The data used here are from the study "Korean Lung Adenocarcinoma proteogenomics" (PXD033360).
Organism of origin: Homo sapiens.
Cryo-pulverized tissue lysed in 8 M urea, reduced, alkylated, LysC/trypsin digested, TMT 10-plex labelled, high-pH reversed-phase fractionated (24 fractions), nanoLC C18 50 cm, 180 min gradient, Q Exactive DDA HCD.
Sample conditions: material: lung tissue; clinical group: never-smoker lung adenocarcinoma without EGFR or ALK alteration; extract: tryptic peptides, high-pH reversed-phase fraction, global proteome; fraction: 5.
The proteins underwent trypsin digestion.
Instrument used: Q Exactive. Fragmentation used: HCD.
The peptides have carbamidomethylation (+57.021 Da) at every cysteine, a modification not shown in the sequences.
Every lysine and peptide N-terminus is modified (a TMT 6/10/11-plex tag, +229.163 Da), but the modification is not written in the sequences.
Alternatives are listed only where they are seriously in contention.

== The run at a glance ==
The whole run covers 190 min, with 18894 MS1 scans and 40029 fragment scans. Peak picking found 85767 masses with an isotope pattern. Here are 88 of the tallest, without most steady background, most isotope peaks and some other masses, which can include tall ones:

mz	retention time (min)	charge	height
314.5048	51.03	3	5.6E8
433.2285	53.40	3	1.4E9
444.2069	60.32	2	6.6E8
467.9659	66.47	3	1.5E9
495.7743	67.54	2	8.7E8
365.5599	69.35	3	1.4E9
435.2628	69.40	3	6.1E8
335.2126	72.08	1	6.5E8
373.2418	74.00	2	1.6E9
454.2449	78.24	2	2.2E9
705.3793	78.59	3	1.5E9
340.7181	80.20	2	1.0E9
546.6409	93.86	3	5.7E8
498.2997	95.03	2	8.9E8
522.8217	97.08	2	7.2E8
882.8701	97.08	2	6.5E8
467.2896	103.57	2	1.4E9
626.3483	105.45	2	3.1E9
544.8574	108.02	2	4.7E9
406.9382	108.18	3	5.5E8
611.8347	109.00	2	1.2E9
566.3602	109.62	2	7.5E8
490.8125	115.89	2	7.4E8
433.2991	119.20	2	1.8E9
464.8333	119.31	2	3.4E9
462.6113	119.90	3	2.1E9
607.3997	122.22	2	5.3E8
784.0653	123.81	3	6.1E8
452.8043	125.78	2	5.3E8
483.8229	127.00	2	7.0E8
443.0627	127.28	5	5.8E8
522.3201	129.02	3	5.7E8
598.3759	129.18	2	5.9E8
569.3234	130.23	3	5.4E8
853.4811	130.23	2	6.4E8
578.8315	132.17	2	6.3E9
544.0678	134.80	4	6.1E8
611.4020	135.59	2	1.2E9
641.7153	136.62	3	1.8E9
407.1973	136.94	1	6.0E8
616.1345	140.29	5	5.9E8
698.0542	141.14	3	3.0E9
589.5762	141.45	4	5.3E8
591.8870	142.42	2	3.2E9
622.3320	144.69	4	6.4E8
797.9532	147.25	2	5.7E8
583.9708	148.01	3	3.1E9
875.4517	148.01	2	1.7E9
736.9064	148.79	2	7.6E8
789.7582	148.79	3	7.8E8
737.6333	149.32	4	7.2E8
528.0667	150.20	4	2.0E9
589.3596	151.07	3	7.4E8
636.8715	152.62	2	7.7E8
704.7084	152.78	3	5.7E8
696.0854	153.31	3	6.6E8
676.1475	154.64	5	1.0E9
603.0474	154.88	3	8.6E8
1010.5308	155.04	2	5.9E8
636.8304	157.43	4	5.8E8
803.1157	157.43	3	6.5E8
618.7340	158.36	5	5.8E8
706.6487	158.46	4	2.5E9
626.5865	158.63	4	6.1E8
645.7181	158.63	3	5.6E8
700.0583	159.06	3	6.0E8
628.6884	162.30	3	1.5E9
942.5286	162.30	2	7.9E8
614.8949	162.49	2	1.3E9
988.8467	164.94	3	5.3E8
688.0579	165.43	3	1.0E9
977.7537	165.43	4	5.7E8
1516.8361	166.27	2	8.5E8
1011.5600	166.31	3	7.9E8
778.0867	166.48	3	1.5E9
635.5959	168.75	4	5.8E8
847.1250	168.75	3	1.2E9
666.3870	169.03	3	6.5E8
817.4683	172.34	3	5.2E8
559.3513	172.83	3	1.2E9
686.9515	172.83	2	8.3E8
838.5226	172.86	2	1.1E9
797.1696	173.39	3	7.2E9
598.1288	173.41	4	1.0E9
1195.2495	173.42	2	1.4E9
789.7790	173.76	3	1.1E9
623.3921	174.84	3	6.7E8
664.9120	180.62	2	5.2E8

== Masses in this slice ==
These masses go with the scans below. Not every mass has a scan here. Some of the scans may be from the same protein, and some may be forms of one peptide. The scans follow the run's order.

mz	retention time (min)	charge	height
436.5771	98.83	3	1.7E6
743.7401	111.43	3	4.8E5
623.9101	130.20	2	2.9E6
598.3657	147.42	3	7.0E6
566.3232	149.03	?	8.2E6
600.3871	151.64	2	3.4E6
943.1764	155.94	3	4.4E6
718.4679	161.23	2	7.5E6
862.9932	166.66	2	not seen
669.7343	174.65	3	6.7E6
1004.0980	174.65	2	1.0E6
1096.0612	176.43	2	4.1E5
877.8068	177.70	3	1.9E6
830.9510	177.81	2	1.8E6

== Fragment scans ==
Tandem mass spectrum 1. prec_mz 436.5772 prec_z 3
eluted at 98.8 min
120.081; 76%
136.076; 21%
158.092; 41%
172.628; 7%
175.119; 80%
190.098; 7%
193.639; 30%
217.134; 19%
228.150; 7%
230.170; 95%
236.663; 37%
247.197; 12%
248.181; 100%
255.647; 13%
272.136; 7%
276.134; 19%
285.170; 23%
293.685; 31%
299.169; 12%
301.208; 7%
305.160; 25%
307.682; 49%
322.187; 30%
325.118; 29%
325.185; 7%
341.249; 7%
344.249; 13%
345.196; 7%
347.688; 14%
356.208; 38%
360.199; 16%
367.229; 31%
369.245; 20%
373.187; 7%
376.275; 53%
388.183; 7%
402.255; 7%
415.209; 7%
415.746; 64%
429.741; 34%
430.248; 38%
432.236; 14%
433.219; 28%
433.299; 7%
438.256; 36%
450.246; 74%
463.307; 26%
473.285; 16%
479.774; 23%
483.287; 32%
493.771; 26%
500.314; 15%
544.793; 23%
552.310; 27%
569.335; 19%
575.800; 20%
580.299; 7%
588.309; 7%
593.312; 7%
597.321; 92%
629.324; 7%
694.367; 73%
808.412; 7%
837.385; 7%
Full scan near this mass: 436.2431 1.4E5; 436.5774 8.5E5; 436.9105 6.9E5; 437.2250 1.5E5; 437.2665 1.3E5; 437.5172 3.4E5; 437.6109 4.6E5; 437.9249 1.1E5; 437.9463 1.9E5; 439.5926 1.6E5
Match: RNNPFQFR [99%]
Fragment assignments:
120.081; 76% <F immonium>
136.076; 21% <?>
158.092; 41% <y1-NH3>
172.628; 7% <?>
175.119; 80% <y1>
190.098; 7% <?>
193.639; 30% <b1++>
217.134; 19% <?>
228.150; 7% <?>
230.170; 95% <intact tag>
236.663; 37% <?>
247.197; 12% <?>
248.181; 100% <?>
255.647; 13% <?>
272.136; 7% <?>
276.134; 19% <FQ internal>
285.170; 23% <?>
293.685; 31% <?>
299.169; 12% <b3-NH3++>
301.208; 7% <?>
305.160; 25% <y2-NH3>
307.682; 49% <b3++>
322.187; 30% <y2>
325.118; 29% <?>
325.185; 7% <?>
341.249; 7% <?>
344.249; 13% <?>
345.196; 7% <?>
347.688; 14% <y5++>
356.208; 38% <b4++>
360.199; 16% <?>
367.229; 31% <?>
369.245; 20% <?>
373.187; 7% <PFQ internal>
376.275; 53% <?>
388.183; 7% <?>
402.255; 7% <?>
415.209; 7% <?>
415.746; 64% <?>
429.741; 34% <b5++>
430.248; 38% <?>
432.236; 14% <y3-H2O>
433.219; 28% <y3-NH3>
433.299; 7% <?>
438.256; 36% <?>
450.246; 74% <y3>
463.307; 26% <?>
473.285; 16% <?>
479.774; 23% <?>
483.287; 32% <b2-NH3>
493.771; 26% <b6++>
500.314; 15% <b2>
544.793; 23% <?>
552.310; 27% <?>
569.335; 19% <?>
575.800; 20% <?>
580.299; 7% <?>
588.309; 7% <?>
593.312; 7% <?>
597.321; 92% <?>
629.324; 7% <?>
694.367; 73% <y5>
808.412; 7% <y6>
837.385; 7% <?>

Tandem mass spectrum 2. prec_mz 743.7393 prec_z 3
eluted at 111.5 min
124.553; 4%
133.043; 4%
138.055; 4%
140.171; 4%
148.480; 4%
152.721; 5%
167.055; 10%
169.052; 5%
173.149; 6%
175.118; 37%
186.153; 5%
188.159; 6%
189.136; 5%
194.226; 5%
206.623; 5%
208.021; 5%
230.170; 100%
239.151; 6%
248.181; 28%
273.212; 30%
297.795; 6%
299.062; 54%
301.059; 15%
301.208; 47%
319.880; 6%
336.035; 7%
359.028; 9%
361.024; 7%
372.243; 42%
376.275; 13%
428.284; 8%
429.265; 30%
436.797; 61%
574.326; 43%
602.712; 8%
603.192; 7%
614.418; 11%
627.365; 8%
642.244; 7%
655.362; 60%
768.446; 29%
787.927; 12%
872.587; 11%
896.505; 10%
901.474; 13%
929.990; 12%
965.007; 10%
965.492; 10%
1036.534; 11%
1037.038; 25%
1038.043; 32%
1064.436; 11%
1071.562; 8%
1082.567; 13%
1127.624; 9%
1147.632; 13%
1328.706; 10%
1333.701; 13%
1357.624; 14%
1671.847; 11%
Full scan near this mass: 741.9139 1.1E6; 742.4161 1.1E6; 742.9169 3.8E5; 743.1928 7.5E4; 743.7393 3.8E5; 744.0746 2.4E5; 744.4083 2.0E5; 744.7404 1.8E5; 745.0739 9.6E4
Match: AAGPELQADCDQIVKR [99%]
Fragment assignments:
124.553; 4% <?>
133.043; 4% <C(cam) immonium>
138.055; 4% <?>
140.171; 4% <?>
148.480; 4% <?>
152.721; 5% <?>
167.055; 10% <?>
169.052; 5% <?>
173.149; 6% <?>
175.118; 37% <y1>
186.153; 5% <?>
188.159; 6% <?>
189.136; 5% <?>
194.226; 5% <?>
206.623; 5% <?>
208.021; 5% <?>
230.170; 100% <intact tag>
239.151; 6% <?>
248.181; 28% <?>
273.212; 30% <a1>
297.795; 6% <?>
299.062; 54% <?>
301.059; 15% <?>
301.208; 47% <b1>
319.880; 6% <?>
336.035; 7% <?>
359.028; 9% <?>
361.024; 7% <?>
372.243; 42% <b2>
376.275; 13% <?>
428.284; 8% <y5-NH3++>
429.265; 30% <b3>
436.797; 61% <y5++>
574.326; 43% <y7++>
602.712; 8% <?>
603.192; 7% <?>
614.418; 11% <y3-NH3>
627.365; 8% <a5>
642.244; 7% <?>
655.362; 60% <b5>
768.446; 29% <b6>
787.927; 12% <y11++>
872.587; 11% <y5>
896.505; 10% <b7>
901.474; 13% <?>
929.990; 12% <?>
965.007; 10% <y15++>
965.492; 10% <?>
1036.534; 11% <?>
1037.038; 25% <?>
1038.043; 32% <?>
1064.436; 11% <?>
1071.562; 8% <?>
1082.567; 13% <b9>
1127.624; 9% <?>
1147.632; 13% <?>
1328.706; 10% <?>
1333.701; 13% <y9>
1357.624; 14% <b11>
1671.847; 11% <?>

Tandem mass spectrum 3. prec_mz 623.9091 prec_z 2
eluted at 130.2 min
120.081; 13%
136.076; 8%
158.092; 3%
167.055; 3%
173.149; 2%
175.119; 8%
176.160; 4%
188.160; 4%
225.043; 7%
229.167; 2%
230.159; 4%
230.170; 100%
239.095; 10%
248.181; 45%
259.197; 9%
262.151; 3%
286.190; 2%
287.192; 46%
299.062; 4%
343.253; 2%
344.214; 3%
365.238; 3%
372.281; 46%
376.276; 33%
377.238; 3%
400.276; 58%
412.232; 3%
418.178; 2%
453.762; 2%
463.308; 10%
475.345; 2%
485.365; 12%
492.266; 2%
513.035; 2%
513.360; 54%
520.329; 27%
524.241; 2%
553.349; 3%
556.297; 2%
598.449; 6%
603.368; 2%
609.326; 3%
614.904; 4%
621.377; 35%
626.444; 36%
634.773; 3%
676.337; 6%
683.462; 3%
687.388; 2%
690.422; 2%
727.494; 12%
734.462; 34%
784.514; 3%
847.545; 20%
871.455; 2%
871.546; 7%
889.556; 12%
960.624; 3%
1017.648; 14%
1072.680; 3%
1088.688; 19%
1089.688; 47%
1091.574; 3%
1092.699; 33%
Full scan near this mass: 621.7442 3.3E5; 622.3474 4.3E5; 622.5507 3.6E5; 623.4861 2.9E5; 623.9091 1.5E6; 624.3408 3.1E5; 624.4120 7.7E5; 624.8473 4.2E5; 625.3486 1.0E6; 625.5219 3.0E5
Match: GILLTGSK [99%]
Fragment assignments:
120.081; 13% <?>
136.076; 8% <?>
158.092; 3% <?>
167.055; 3% <?>
173.149; 2% <?>
175.119; 8% <?>
176.160; 4% <?>
188.160; 4% <?>
225.043; 7% <?>
229.167; 2% <?>
230.159; 4% <?>
230.170; 100% <intact tag>
239.095; 10% <?>
248.181; 45% <?>
259.197; 9% <a1>
262.151; 3% <?>
286.190; 2% <?>
287.192; 46% <b1>
299.062; 4% <?>
343.253; 2% <?>
344.214; 3% <?>
365.238; 3% <?>
372.281; 46% <a2>
376.276; 33% <y1>
377.238; 3% <?>
400.276; 58% <b2>
412.232; 3% <?>
418.178; 2% <?>
453.762; 2% <?>
463.308; 10% <y2>
475.345; 2% <?>
485.365; 12% <a3>
492.266; 2% <?>
513.035; 2% <?>
513.360; 54% <b3>
520.329; 27% <y3>
524.241; 2% <?>
553.349; 3% <?>
556.297; 2% <?>
598.449; 6% <a4>
603.368; 2% <y4-H2O>
609.326; 3% <?>
614.904; 4% <precursor-H2O++>
621.377; 35% <y4>
626.444; 36% <b4>
634.773; 3% <?>
676.337; 6% <?>
683.462; 3% <?>
687.388; 2% <?>
690.422; 2% <?>
727.494; 12% <b5>
734.462; 34% <y5>
784.514; 3% <b6>
847.545; 20% <y6>
871.455; 2% <?>
871.546; 7% <b7>
889.556; 12% <?>
960.624; 3% <y7>
1017.648; 14% <?>
1072.680; 3% <?>
1088.688; 19% <?>
1089.688; 47% <?>
1091.574; 3% <?>
1092.699; 33% <?>

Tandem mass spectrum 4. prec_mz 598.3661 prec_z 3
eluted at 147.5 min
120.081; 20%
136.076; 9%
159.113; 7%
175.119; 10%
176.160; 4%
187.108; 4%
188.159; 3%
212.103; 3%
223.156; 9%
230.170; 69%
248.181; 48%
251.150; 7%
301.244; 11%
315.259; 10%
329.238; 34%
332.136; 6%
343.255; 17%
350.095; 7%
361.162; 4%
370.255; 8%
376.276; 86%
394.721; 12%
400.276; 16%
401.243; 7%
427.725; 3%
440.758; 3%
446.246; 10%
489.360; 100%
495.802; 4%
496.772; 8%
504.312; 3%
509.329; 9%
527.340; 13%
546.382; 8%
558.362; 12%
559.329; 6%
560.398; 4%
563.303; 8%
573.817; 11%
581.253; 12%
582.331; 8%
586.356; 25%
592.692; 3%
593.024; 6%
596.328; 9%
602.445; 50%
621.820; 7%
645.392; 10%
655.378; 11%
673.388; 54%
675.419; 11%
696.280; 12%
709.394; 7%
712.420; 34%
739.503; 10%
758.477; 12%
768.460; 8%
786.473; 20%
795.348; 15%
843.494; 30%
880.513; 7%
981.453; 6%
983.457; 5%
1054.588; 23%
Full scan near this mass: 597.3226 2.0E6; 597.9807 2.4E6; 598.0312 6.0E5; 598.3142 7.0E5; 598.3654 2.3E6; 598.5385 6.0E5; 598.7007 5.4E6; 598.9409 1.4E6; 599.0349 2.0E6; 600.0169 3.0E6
Match: LGWSIGPNHLIK [99%]
Fragment assignments:
120.081; 20% <?>
136.076; 9% <?>
159.113; 7% <?>
175.119; 10% <?>
176.160; 4% <?>
187.108; 4% <?>
188.159; 3% <?>
212.103; 3% <PN internal>
223.156; 9% <HL-CO internal>
230.170; 69% <intact tag>
248.181; 48% <?>
251.150; 7% <HL internal>
301.244; 11% <?>
315.259; 10% <a1>
329.238; 34% <?>
332.136; 6% <?>
343.255; 17% <b1>
350.095; 7% <?>
361.162; 4% <?>
370.255; 8% <y4++>
376.276; 86% <y1>
394.721; 12% <?>
400.276; 16% <b2>
401.243; 7% <?>
427.725; 3% <?>
440.758; 3% <?>
446.246; 10% <?>
489.360; 100% <y2>
495.802; 4% <y7-NH3++>
496.772; 8% <?>
504.312; 3% <y7++>
509.329; 9% <?>
527.340; 13% <?>
546.382; 8% <?>
558.362; 12% <a3>
559.329; 6% <?>
560.398; 4% <?>
563.303; 8% <?>
573.817; 11% <?>
581.253; 12% <?>
582.331; 8% <?>
586.356; 25% <b3>
592.692; 3% <precursor-NH3+++>
593.024; 6% <precursor-NH3+++ iso1>
596.328; 9% <b9++>
602.445; 50% <y3>
621.820; 7% <?>
645.392; 10% <a4>
655.378; 11% <b4-H2O>
673.388; 54% <b4>
675.419; 11% <?>
696.280; 12% <?>
709.394; 7% <?>
712.420; 34% <?>
739.503; 10% <y4>
758.477; 12% <a5>
768.460; 8% <b5-H2O>
786.473; 20% <b5>
795.348; 15% <?>
843.494; 30% <b6>
880.513; 7% <?>
981.453; 6% <?>
983.457; 5% <?>
1054.588; 23% <b8>

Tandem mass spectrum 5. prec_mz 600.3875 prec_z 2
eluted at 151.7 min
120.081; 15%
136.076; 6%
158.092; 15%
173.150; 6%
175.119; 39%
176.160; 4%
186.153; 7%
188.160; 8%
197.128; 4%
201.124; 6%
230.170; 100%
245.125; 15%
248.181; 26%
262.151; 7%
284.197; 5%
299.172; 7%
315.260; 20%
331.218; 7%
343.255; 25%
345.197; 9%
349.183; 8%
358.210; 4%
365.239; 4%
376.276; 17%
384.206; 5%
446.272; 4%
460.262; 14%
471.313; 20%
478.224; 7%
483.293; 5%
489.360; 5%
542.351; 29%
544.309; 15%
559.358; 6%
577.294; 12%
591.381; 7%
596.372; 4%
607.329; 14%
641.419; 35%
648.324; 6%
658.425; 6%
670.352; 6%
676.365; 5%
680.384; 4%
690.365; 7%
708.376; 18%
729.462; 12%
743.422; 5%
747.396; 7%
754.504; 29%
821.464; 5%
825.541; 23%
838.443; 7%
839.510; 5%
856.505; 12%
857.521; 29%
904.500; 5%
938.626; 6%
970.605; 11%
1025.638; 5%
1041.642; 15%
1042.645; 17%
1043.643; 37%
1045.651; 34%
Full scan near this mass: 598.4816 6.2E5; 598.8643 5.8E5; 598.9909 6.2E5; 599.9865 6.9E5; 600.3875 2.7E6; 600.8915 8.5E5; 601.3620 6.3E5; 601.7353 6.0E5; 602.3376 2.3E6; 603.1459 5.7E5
Match: IQAVLALSR [99%]
Fragment assignments:
120.081; 15% <?>
136.076; 6% <?>
158.092; 15% <y1-NH3>
173.150; 6% <?>
175.119; 39% <y1>
176.160; 4% <?>
186.153; 7% <?>
188.160; 8% <?>
197.128; 4% <?>
201.124; 6% <?>
230.170; 100% <intact tag>
245.125; 15% <y2-NH3>
248.181; 26% <?>
262.151; 7% <y2>
284.197; 5% <AVL internal>
299.172; 7% <QAV internal>
315.260; 20% <a1>
331.218; 7% <?>
343.255; 25% <b1>
345.197; 9% <?>
349.183; 8% <?>
358.210; 4% <y3-NH3>
365.239; 4% <y7++>
376.276; 17% <?>
384.206; 5% <?>
446.272; 4% <y4>
460.262; 14% <?>
471.313; 20% <b2>
478.224; 7% <?>
483.293; 5% <?>
489.360; 5% <?>
542.351; 29% <b3>
544.309; 15% <?>
559.358; 6% <y5>
577.294; 12% <?>
591.381; 7% <precursor-H2O++>
596.372; 4% <?>
607.329; 14% <?>
641.419; 35% <b4>
648.324; 6% <?>
658.425; 6% <y6>
670.352; 6% <?>
676.365; 5% <?>
680.384; 4% <?>
690.365; 7% <?>
708.376; 18% <?>
729.462; 12% <y7>
743.422; 5% <?>
747.396; 7% <?>
754.504; 29% <b5>
821.464; 5% <?>
825.541; 23% <b6>
838.443; 7% <?>
839.510; 5% <y8-H2O>
856.505; 12% <?>
857.521; 29% <y8>
904.500; 5% <?>
938.626; 6% <b7>
970.605; 11% <?>
1025.638; 5% <?>
1041.642; 15% <?>
1042.645; 17% <?>
1043.643; 37% <?>
1045.651; 34% <?>

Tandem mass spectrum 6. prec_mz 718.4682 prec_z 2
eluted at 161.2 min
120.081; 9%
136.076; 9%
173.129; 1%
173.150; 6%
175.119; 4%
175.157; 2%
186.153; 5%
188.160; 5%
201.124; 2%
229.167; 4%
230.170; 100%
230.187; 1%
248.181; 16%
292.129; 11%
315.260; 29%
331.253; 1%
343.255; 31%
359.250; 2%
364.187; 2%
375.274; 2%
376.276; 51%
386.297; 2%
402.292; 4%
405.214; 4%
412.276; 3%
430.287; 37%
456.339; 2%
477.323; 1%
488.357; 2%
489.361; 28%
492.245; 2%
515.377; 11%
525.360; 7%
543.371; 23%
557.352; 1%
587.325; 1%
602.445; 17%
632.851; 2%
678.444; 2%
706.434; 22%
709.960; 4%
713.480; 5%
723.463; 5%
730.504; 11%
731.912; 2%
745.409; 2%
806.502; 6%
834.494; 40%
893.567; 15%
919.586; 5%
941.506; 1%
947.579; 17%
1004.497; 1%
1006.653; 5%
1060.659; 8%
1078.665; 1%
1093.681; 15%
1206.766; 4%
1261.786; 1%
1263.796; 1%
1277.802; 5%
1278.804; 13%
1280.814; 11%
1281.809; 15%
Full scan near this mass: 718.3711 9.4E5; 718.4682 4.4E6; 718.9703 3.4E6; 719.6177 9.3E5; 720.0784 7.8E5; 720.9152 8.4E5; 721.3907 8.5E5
Match: ISIYQIIK [99%]
Fragment assignments:
120.081; 9% <?>
136.076; 9% <Y immonium>
173.129; 1% <SI-CO internal>
173.150; 6% <?>
175.119; 4% <?>
175.157; 2% <?>
186.153; 5% <?>
188.160; 5% <?>
201.124; 2% <SI internal>
229.167; 4% <?>
230.170; 100% <intact tag>
230.187; 1% <?>
248.181; 16% <?>
292.129; 11% <YQ internal>
315.260; 29% <a1>
331.253; 1% <?>
343.255; 31% <b1>
359.250; 2% <y1-NH3>
364.187; 2% <SIY internal>
375.274; 2% <?>
376.276; 51% <y1>
386.297; 2% <?>
402.292; 4% <a2>
405.214; 4% <IYQ internal>
412.276; 3% <b2-H2O>
430.287; 37% <b2>
456.339; 2% <?>
477.323; 1% <?>
488.357; 2% <?>
489.361; 28% <y2>
492.245; 2% <SIYQ internal>
515.377; 11% <a3>
525.360; 7% <b3-H2O>
543.371; 23% <b3>
557.352; 1% <?>
587.325; 1% <?>
602.445; 17% <y3>
632.851; 2% <?>
678.444; 2% <a4>
706.434; 22% <b4>
709.960; 4% <precursor-NH3++>
713.480; 5% <y4-NH3>
723.463; 5% <?>
730.504; 11% <y4>
731.912; 2% <?>
745.409; 2% <?>
806.502; 6% <a5>
834.494; 40% <b5>
893.567; 15% <y5>
919.586; 5% <a6>
941.506; 1% <?>
947.579; 17% <b6>
1004.497; 1% <?>
1006.653; 5% <y6>
1060.659; 8% <b7>
1078.665; 1% <?>
1093.681; 15% <y7>
1206.766; 4% <?>
1261.786; 1% <?>
1263.796; 1% <?>
1277.802; 5% <?>
1278.804; 13% <?>
1280.814; 11% <?>
1281.809; 15% <?>

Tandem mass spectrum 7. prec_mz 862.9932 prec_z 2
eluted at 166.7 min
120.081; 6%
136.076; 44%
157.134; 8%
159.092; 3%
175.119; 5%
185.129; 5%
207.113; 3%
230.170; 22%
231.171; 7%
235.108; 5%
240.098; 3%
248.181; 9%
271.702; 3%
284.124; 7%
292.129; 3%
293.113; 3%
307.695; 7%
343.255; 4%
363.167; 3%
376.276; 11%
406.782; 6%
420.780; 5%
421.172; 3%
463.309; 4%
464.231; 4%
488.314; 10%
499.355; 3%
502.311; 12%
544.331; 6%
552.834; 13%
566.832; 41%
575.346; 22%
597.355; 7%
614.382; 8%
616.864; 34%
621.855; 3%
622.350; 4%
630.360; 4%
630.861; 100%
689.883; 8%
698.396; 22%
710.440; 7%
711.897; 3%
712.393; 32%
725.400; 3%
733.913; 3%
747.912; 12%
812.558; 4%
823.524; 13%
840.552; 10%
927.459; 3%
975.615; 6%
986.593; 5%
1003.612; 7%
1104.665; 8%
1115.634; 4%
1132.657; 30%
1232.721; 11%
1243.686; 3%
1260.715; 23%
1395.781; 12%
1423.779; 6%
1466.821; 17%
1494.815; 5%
Match: IRDLLYEQYAIV [99%]
Fragment assignments:
120.081; 6% <?>
136.076; 44% <Y immonium>
157.134; 8% <AI-CO internal>
159.092; 3% <?>
175.119; 5% <?>
185.129; 5% <AI internal>
207.113; 3% <YA-CO internal>
230.170; 22% <intact tag>
231.171; 7% <y2>
235.108; 5% <YA internal>
240.098; 3% <?>
248.181; 9% <?>
271.702; 3% <?>
284.124; 7% <?>
292.129; 3% <QY internal>
293.113; 3% <YE internal>
307.695; 7% <?>
343.255; 4% <b1>
363.167; 3% <QYA internal>
376.276; 11% <?>
406.782; 6% <?>
420.780; 5% <?>
421.172; 3% <YEQ internal>
463.309; 4% <?>
464.231; 4% <?>
488.314; 10% <?>
499.355; 3% <b2>
502.311; 12% <b6++>
544.331; 6% <?>
552.834; 13% <?>
566.832; 41% <b7++>
575.346; 22% <?>
597.355; 7% <b3-NH3>
614.382; 8% <b3>
616.864; 34% <?>
621.855; 3% <b8-H2O++>
622.350; 4% <b8-NH3++>
630.360; 4% <?>
630.861; 100% <b8++>
689.883; 8% <?>
698.396; 22% <?>
710.440; 7% <b4-NH3>
711.897; 3% <?>
712.393; 32% <b9++>
725.400; 3% <?>
733.913; 3% <?>
747.912; 12% <b10++>
812.558; 4% <a5>
823.524; 13% <b5-NH3>
840.552; 10% <b5>
927.459; 3% <?>
975.615; 6% <a6>
986.593; 5% <b6-NH3>
1003.612; 7% <b6>
1104.665; 8% <a7>
1115.634; 4% <b7-NH3>
1132.657; 30% <b7>
1232.721; 11% <a8>
1243.686; 3% <b8-NH3>
1260.715; 23% <b8>
1395.781; 12% <a9>
1423.779; 6% <b9>
1466.821; 17% <a10>
1494.815; 5% <b10>

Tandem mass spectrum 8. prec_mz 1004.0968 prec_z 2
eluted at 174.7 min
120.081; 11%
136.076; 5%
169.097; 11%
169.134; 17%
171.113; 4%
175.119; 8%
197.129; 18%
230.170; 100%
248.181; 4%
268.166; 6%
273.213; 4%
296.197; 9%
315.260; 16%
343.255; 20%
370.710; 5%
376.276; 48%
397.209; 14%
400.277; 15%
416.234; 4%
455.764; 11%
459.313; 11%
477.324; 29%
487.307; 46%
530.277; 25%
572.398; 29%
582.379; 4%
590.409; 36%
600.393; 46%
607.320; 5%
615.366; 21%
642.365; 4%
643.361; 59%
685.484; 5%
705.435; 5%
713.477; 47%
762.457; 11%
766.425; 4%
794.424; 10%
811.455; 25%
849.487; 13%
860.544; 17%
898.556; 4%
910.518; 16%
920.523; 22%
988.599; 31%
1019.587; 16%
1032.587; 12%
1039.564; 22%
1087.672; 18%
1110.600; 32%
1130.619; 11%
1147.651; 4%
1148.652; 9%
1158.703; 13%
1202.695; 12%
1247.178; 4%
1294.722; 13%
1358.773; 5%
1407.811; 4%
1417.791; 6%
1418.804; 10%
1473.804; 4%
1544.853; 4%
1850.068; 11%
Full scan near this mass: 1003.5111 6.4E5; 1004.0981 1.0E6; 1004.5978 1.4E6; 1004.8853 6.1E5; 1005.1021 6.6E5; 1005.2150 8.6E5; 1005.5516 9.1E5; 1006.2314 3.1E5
Match: IGSIIFQVASGDITK [99%]
Fragment assignments:
120.081; 11% <F immonium>
136.076; 5% <?>
169.097; 11% <?>
169.134; 17% <?>
171.113; 4% <VA internal>
175.119; 8% <?>
197.129; 18% <?>
230.170; 100% <intact tag>
248.181; 4% <?>
268.166; 6% <?>
273.213; 4% <?>
296.197; 9% <?>
315.260; 16% <a1>
343.255; 20% <b1>
370.710; 5% <?>
376.276; 48% <y1>
397.209; 14% <?>
400.277; 15% <b2>
416.234; 4% <?>
455.764; 11% <?>
459.313; 11% <a3>
477.324; 29% <y2>
487.307; 46% <b3>
530.277; 25% <?>
572.398; 29% <y3-H2O>
582.379; 4% <b4-H2O>
590.409; 36% <y3>
600.393; 46% <b4>
607.320; 5% <?>
615.366; 21% <?>
642.365; 4% <?>
643.361; 59% <?>
685.484; 5% <a5>
705.435; 5% <y4>
713.477; 47% <b5>
762.457; 11% <y5>
766.425; 4% <?>
794.424; 10% <?>
811.455; 25% <?>
849.487; 13% <y6>
860.544; 17% <b6>
898.556; 4% <?>
910.518; 16% <?>
920.523; 22% <y7>
988.599; 31% <b7>
1019.587; 16% <y8>
1032.587; 12% <?>
1039.564; 22% <?>
1087.672; 18% <b8>
1110.600; 32% <?>
1130.619; 11% <y9-NH3>
1147.651; 4% <y9>
1148.652; 9% <?>
1158.703; 13% <b9>
1202.695; 12% <?>
1247.178; 4% <?>
1294.722; 13% <y10>
1358.773; 5% <?>
1407.811; 4% <y11>
1417.791; 6% <b12>
1418.804; 10% <?>
1473.804; 4% <?>
1544.853; 4% <?>
1850.068; 11% <?>

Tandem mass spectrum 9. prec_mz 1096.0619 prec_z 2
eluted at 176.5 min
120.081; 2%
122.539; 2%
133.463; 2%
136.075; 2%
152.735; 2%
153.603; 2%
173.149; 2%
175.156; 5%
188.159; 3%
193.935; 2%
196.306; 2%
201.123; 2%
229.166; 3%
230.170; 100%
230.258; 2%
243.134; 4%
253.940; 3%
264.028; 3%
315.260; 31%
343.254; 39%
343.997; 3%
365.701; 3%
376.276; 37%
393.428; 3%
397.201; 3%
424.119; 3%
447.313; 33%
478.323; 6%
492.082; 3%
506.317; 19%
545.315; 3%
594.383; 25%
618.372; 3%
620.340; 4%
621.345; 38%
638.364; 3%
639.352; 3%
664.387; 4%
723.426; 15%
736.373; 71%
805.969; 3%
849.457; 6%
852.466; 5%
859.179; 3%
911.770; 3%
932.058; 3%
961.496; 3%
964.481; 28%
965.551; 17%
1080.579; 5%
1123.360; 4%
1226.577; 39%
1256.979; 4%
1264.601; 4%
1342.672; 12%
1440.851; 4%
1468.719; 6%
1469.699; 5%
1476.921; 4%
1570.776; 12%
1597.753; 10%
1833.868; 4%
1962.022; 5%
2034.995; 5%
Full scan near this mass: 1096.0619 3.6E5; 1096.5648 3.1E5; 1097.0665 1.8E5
Match: LYDDIDFDIEEFAK [99%]
Fragment assignments:
120.081; 2% <F immonium>
122.539; 2% <?>
133.463; 2% <?>
136.075; 2% <Y immonium>
152.735; 2% <?>
153.603; 2% <?>
173.149; 2% <?>
175.156; 5% <?>
188.159; 3% <?>
193.935; 2% <?>
196.306; 2% <?>
201.123; 2% <?>
229.166; 3% <?>
230.170; 100% <intact tag>
230.258; 2% <?>
243.134; 4% <IE internal>
253.940; 3% <?>
264.028; 3% <?>
315.260; 31% <a1>
343.254; 39% <b1>
343.997; 3% <?>
365.701; 3% <?>
376.276; 37% <y1>
393.428; 3% <?>
397.201; 3% <?>
424.119; 3% <?>
447.313; 33% <y2>
478.323; 6% <a2>
492.082; 3% <?>
506.317; 19% <b2>
545.315; 3% <?>
594.383; 25% <y3>
618.372; 3% <?>
620.340; 4% <?>
621.345; 38% <b3>
638.364; 3% <?>
639.352; 3% <?>
664.387; 4% <?>
723.426; 15% <y4>
736.373; 71% <b4>
805.969; 3% <?>
849.457; 6% <b5>
852.466; 5% <y5>
859.179; 3% <?>
911.770; 3% <?>
932.058; 3% <?>
961.496; 3% <?>
964.481; 28% <b6>
965.551; 17% <y6>
1080.579; 5% <y7>
1123.360; 4% <?>
1226.577; 39% <b8>
1256.979; 4% <?>
1264.601; 4% <?>
1342.672; 12% <y9>
1440.851; 4% <?>
1468.719; 6% <?>
1469.699; 5% <?>
1476.921; 4% <?>
1570.776; 12% <y11>
1597.753; 10% <b11>
1833.868; 4% <?>
1962.022; 5% <?>
2034.995; 5% <?>

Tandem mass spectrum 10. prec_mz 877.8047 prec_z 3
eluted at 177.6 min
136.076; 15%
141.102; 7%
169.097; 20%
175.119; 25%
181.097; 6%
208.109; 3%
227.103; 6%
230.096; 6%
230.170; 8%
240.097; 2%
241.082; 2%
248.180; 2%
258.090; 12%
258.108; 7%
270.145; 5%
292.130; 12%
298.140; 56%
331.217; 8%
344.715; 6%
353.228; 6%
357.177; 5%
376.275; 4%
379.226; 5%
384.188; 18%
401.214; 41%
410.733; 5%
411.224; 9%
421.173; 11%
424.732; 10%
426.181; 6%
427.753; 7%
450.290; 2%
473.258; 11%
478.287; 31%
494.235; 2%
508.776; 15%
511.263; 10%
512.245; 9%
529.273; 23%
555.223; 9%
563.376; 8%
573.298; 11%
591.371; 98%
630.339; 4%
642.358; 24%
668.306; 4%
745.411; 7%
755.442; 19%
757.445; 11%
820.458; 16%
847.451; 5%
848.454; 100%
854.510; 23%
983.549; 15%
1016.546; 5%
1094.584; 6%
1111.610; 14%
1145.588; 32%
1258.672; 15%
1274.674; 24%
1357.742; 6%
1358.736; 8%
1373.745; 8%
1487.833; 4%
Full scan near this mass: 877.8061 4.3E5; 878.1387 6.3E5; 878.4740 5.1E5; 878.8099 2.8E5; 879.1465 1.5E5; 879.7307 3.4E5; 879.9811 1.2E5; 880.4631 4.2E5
Match: TFLPCPAELVYQEVILQPER [99%]
Fragment assignments:
136.076; 15% <Y immonium>
141.102; 7% <PA-CO internal>
169.097; 20% <PA internal>
175.119; 25% <y1>
181.097; 6% <?>
208.109; 3% <?>
227.103; 6% <PE internal>
230.096; 6% <PC-CO internal>
230.170; 8% <intact tag>
240.097; 2% <QE-H2O internal>
241.082; 2% <?>
248.180; 2% <?>
258.090; 12% <PC internal>
258.108; 7% <QE internal>
270.145; 5% <?>
292.130; 12% <YQ internal>
298.140; 56% <PAE internal>
331.217; 8% <b1>
344.715; 6% <?>
353.228; 6% <?>
357.177; 5% <QEV internal>
376.275; 4% <?>
379.226; 5% <?>
384.188; 18% <y3-NH3>
401.214; 41% <y3>
410.733; 5% <?>
411.224; 9% <PAEL internal>
421.173; 11% <YQE internal>
424.732; 10% <?>
426.181; 6% <PCPA internal>
427.753; 7% <?>
450.290; 2% <a2>
473.258; 11% <?>
478.287; 31% <b2>
494.235; 2% <?>
508.776; 15% <?>
511.263; 10% <y4-H2O>
512.245; 9% <y4-NH3>
529.273; 23% <y4>
555.223; 9% <PCPAE internal>
563.376; 8% <a3>
573.298; 11% <?>
591.371; 98% <b3>
630.339; 4% <?>
642.358; 24% <y5>
668.306; 4% <PCPAEL internal>
745.411; 7% <?>
755.442; 19% <y6>
757.445; 11% <?>
820.458; 16% <a5>
847.451; 5% <?>
848.454; 100% <b5>
854.510; 23% <y7>
983.549; 15% <y8>
1016.546; 5% <b7>
1094.584; 6% <y9-NH3>
1111.610; 14% <y9>
1145.588; 32% <b8>
1258.672; 15% <b9>
1274.674; 24% <y10>
1357.742; 6% <b10>
1358.736; 8% <b10 iso1>
1373.745; 8% <y11>
1487.833; 4% <?>

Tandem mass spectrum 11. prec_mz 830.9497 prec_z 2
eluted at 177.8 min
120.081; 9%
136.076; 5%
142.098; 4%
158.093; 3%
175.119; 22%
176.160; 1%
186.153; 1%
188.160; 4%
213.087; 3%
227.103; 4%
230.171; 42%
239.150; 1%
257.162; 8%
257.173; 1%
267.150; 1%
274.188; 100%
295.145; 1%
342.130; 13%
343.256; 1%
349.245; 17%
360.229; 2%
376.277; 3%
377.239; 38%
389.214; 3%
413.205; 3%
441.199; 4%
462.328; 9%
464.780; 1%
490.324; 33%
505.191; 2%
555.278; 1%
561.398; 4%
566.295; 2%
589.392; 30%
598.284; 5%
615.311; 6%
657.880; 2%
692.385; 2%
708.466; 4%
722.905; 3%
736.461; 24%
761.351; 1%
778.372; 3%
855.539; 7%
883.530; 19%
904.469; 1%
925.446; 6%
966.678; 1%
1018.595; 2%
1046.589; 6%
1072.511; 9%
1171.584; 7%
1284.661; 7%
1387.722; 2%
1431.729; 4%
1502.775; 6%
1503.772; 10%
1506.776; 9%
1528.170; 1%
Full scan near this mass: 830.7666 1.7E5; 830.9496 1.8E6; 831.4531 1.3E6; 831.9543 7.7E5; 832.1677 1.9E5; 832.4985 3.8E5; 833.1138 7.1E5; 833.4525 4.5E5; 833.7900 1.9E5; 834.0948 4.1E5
Match: FLVFFYPEDVR [99%]
Fragment assignments:
120.081; 9% <F immonium>
136.076; 5% <Y immonium>
142.098; 4% <?>
158.093; 3% <y1-NH3>
175.119; 22% <y1>
176.160; 1% <?>
186.153; 1% <?>
188.160; 4% <?>
213.087; 3% <?>
227.103; 4% <PE internal>
230.171; 42% <intact tag>
239.150; 1% <?>
257.162; 8% <y2-NH3>
257.173; 1% <?>
267.150; 1% <FF-CO internal>
274.188; 100% <y2>
295.145; 1% <FF internal>
342.130; 13% <PED internal>
343.256; 1% <?>
349.245; 17% <a1>
360.229; 2% <LVF internal>
376.277; 3% <?>
377.239; 38% <b1>
389.214; 3% <y3>
413.205; 3% <?>
441.199; 4% <PEDV internal>
462.328; 9% <a2>
464.780; 1% <?>
490.324; 33% <b2>
505.191; 2% <YPED internal>
555.278; 1% <?>
561.398; 4% <a3>
566.295; 2% <?>
589.392; 30% <b3>
598.284; 5% <y5-NH3>
615.311; 6% <y5>
657.880; 2% <?>
692.385; 2% <?>
708.466; 4% <a4>
722.905; 3% <?>
736.461; 24% <b4>
761.351; 1% <y6-NH3>
778.372; 3% <y6>
855.539; 7% <a5>
883.530; 19% <b5>
904.469; 1% <?>
925.446; 6% <y7>
966.678; 1% <?>
1018.595; 2% <a6>
1046.589; 6% <b6>
1072.511; 9% <y8>
1171.584; 7% <y9>
1284.661; 7% <y10>
1387.722; 2% <b9>
1431.729; 4% <?>
1502.775; 6% <?>
1503.772; 10% <?>
1506.776; 9% <?>
1528.170; 1% <?>

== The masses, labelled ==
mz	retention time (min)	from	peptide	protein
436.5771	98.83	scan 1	RNNPFQFR	CPSF2
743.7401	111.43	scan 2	AAGPELQADCDQIVKR	PARP14
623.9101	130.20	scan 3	GILLTGSK	PARP14
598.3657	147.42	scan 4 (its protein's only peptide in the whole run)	LGWSIGPNHLIK	KYAT3 (rests on one peptide)
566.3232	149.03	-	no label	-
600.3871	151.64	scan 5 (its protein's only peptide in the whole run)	IQAVLALSR	NCAPG (rests on one peptide)
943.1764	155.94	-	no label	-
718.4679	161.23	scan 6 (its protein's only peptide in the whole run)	ISIYQIIK	BMP5 (rests on one peptide)
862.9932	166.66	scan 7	IRDLLYEQYAIV	CPSF2
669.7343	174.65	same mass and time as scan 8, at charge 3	IGSIIFQVASGDITK	PARP14
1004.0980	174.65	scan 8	IGSIIFQVASGDITK	PARP14
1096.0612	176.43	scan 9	LYDDIDFDIEEFAK	CNDP2
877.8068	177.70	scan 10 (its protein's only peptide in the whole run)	TFLPCPAELVYQEVILQPER	STARD3 (rests on one peptide)
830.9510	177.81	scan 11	FLVFFYPEDVR	PARP14

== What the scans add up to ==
- Scans 1 and 7: 2 peptides of Cleavage and polyadenylation specificity factor subunit 2 (CPSF2, Q9P2I0). These scans cover residues 299-306 and 771-782 of its 782 residues.
- Scans 2, 3, 8 and 11: 4 peptides of Protein mono-ADP-ribosyltransferase PARP14 (PARP14, Q460N5). These scans cover residues 54-64, 714-721, 840-855 and 1224-1238 of its 1801 residues.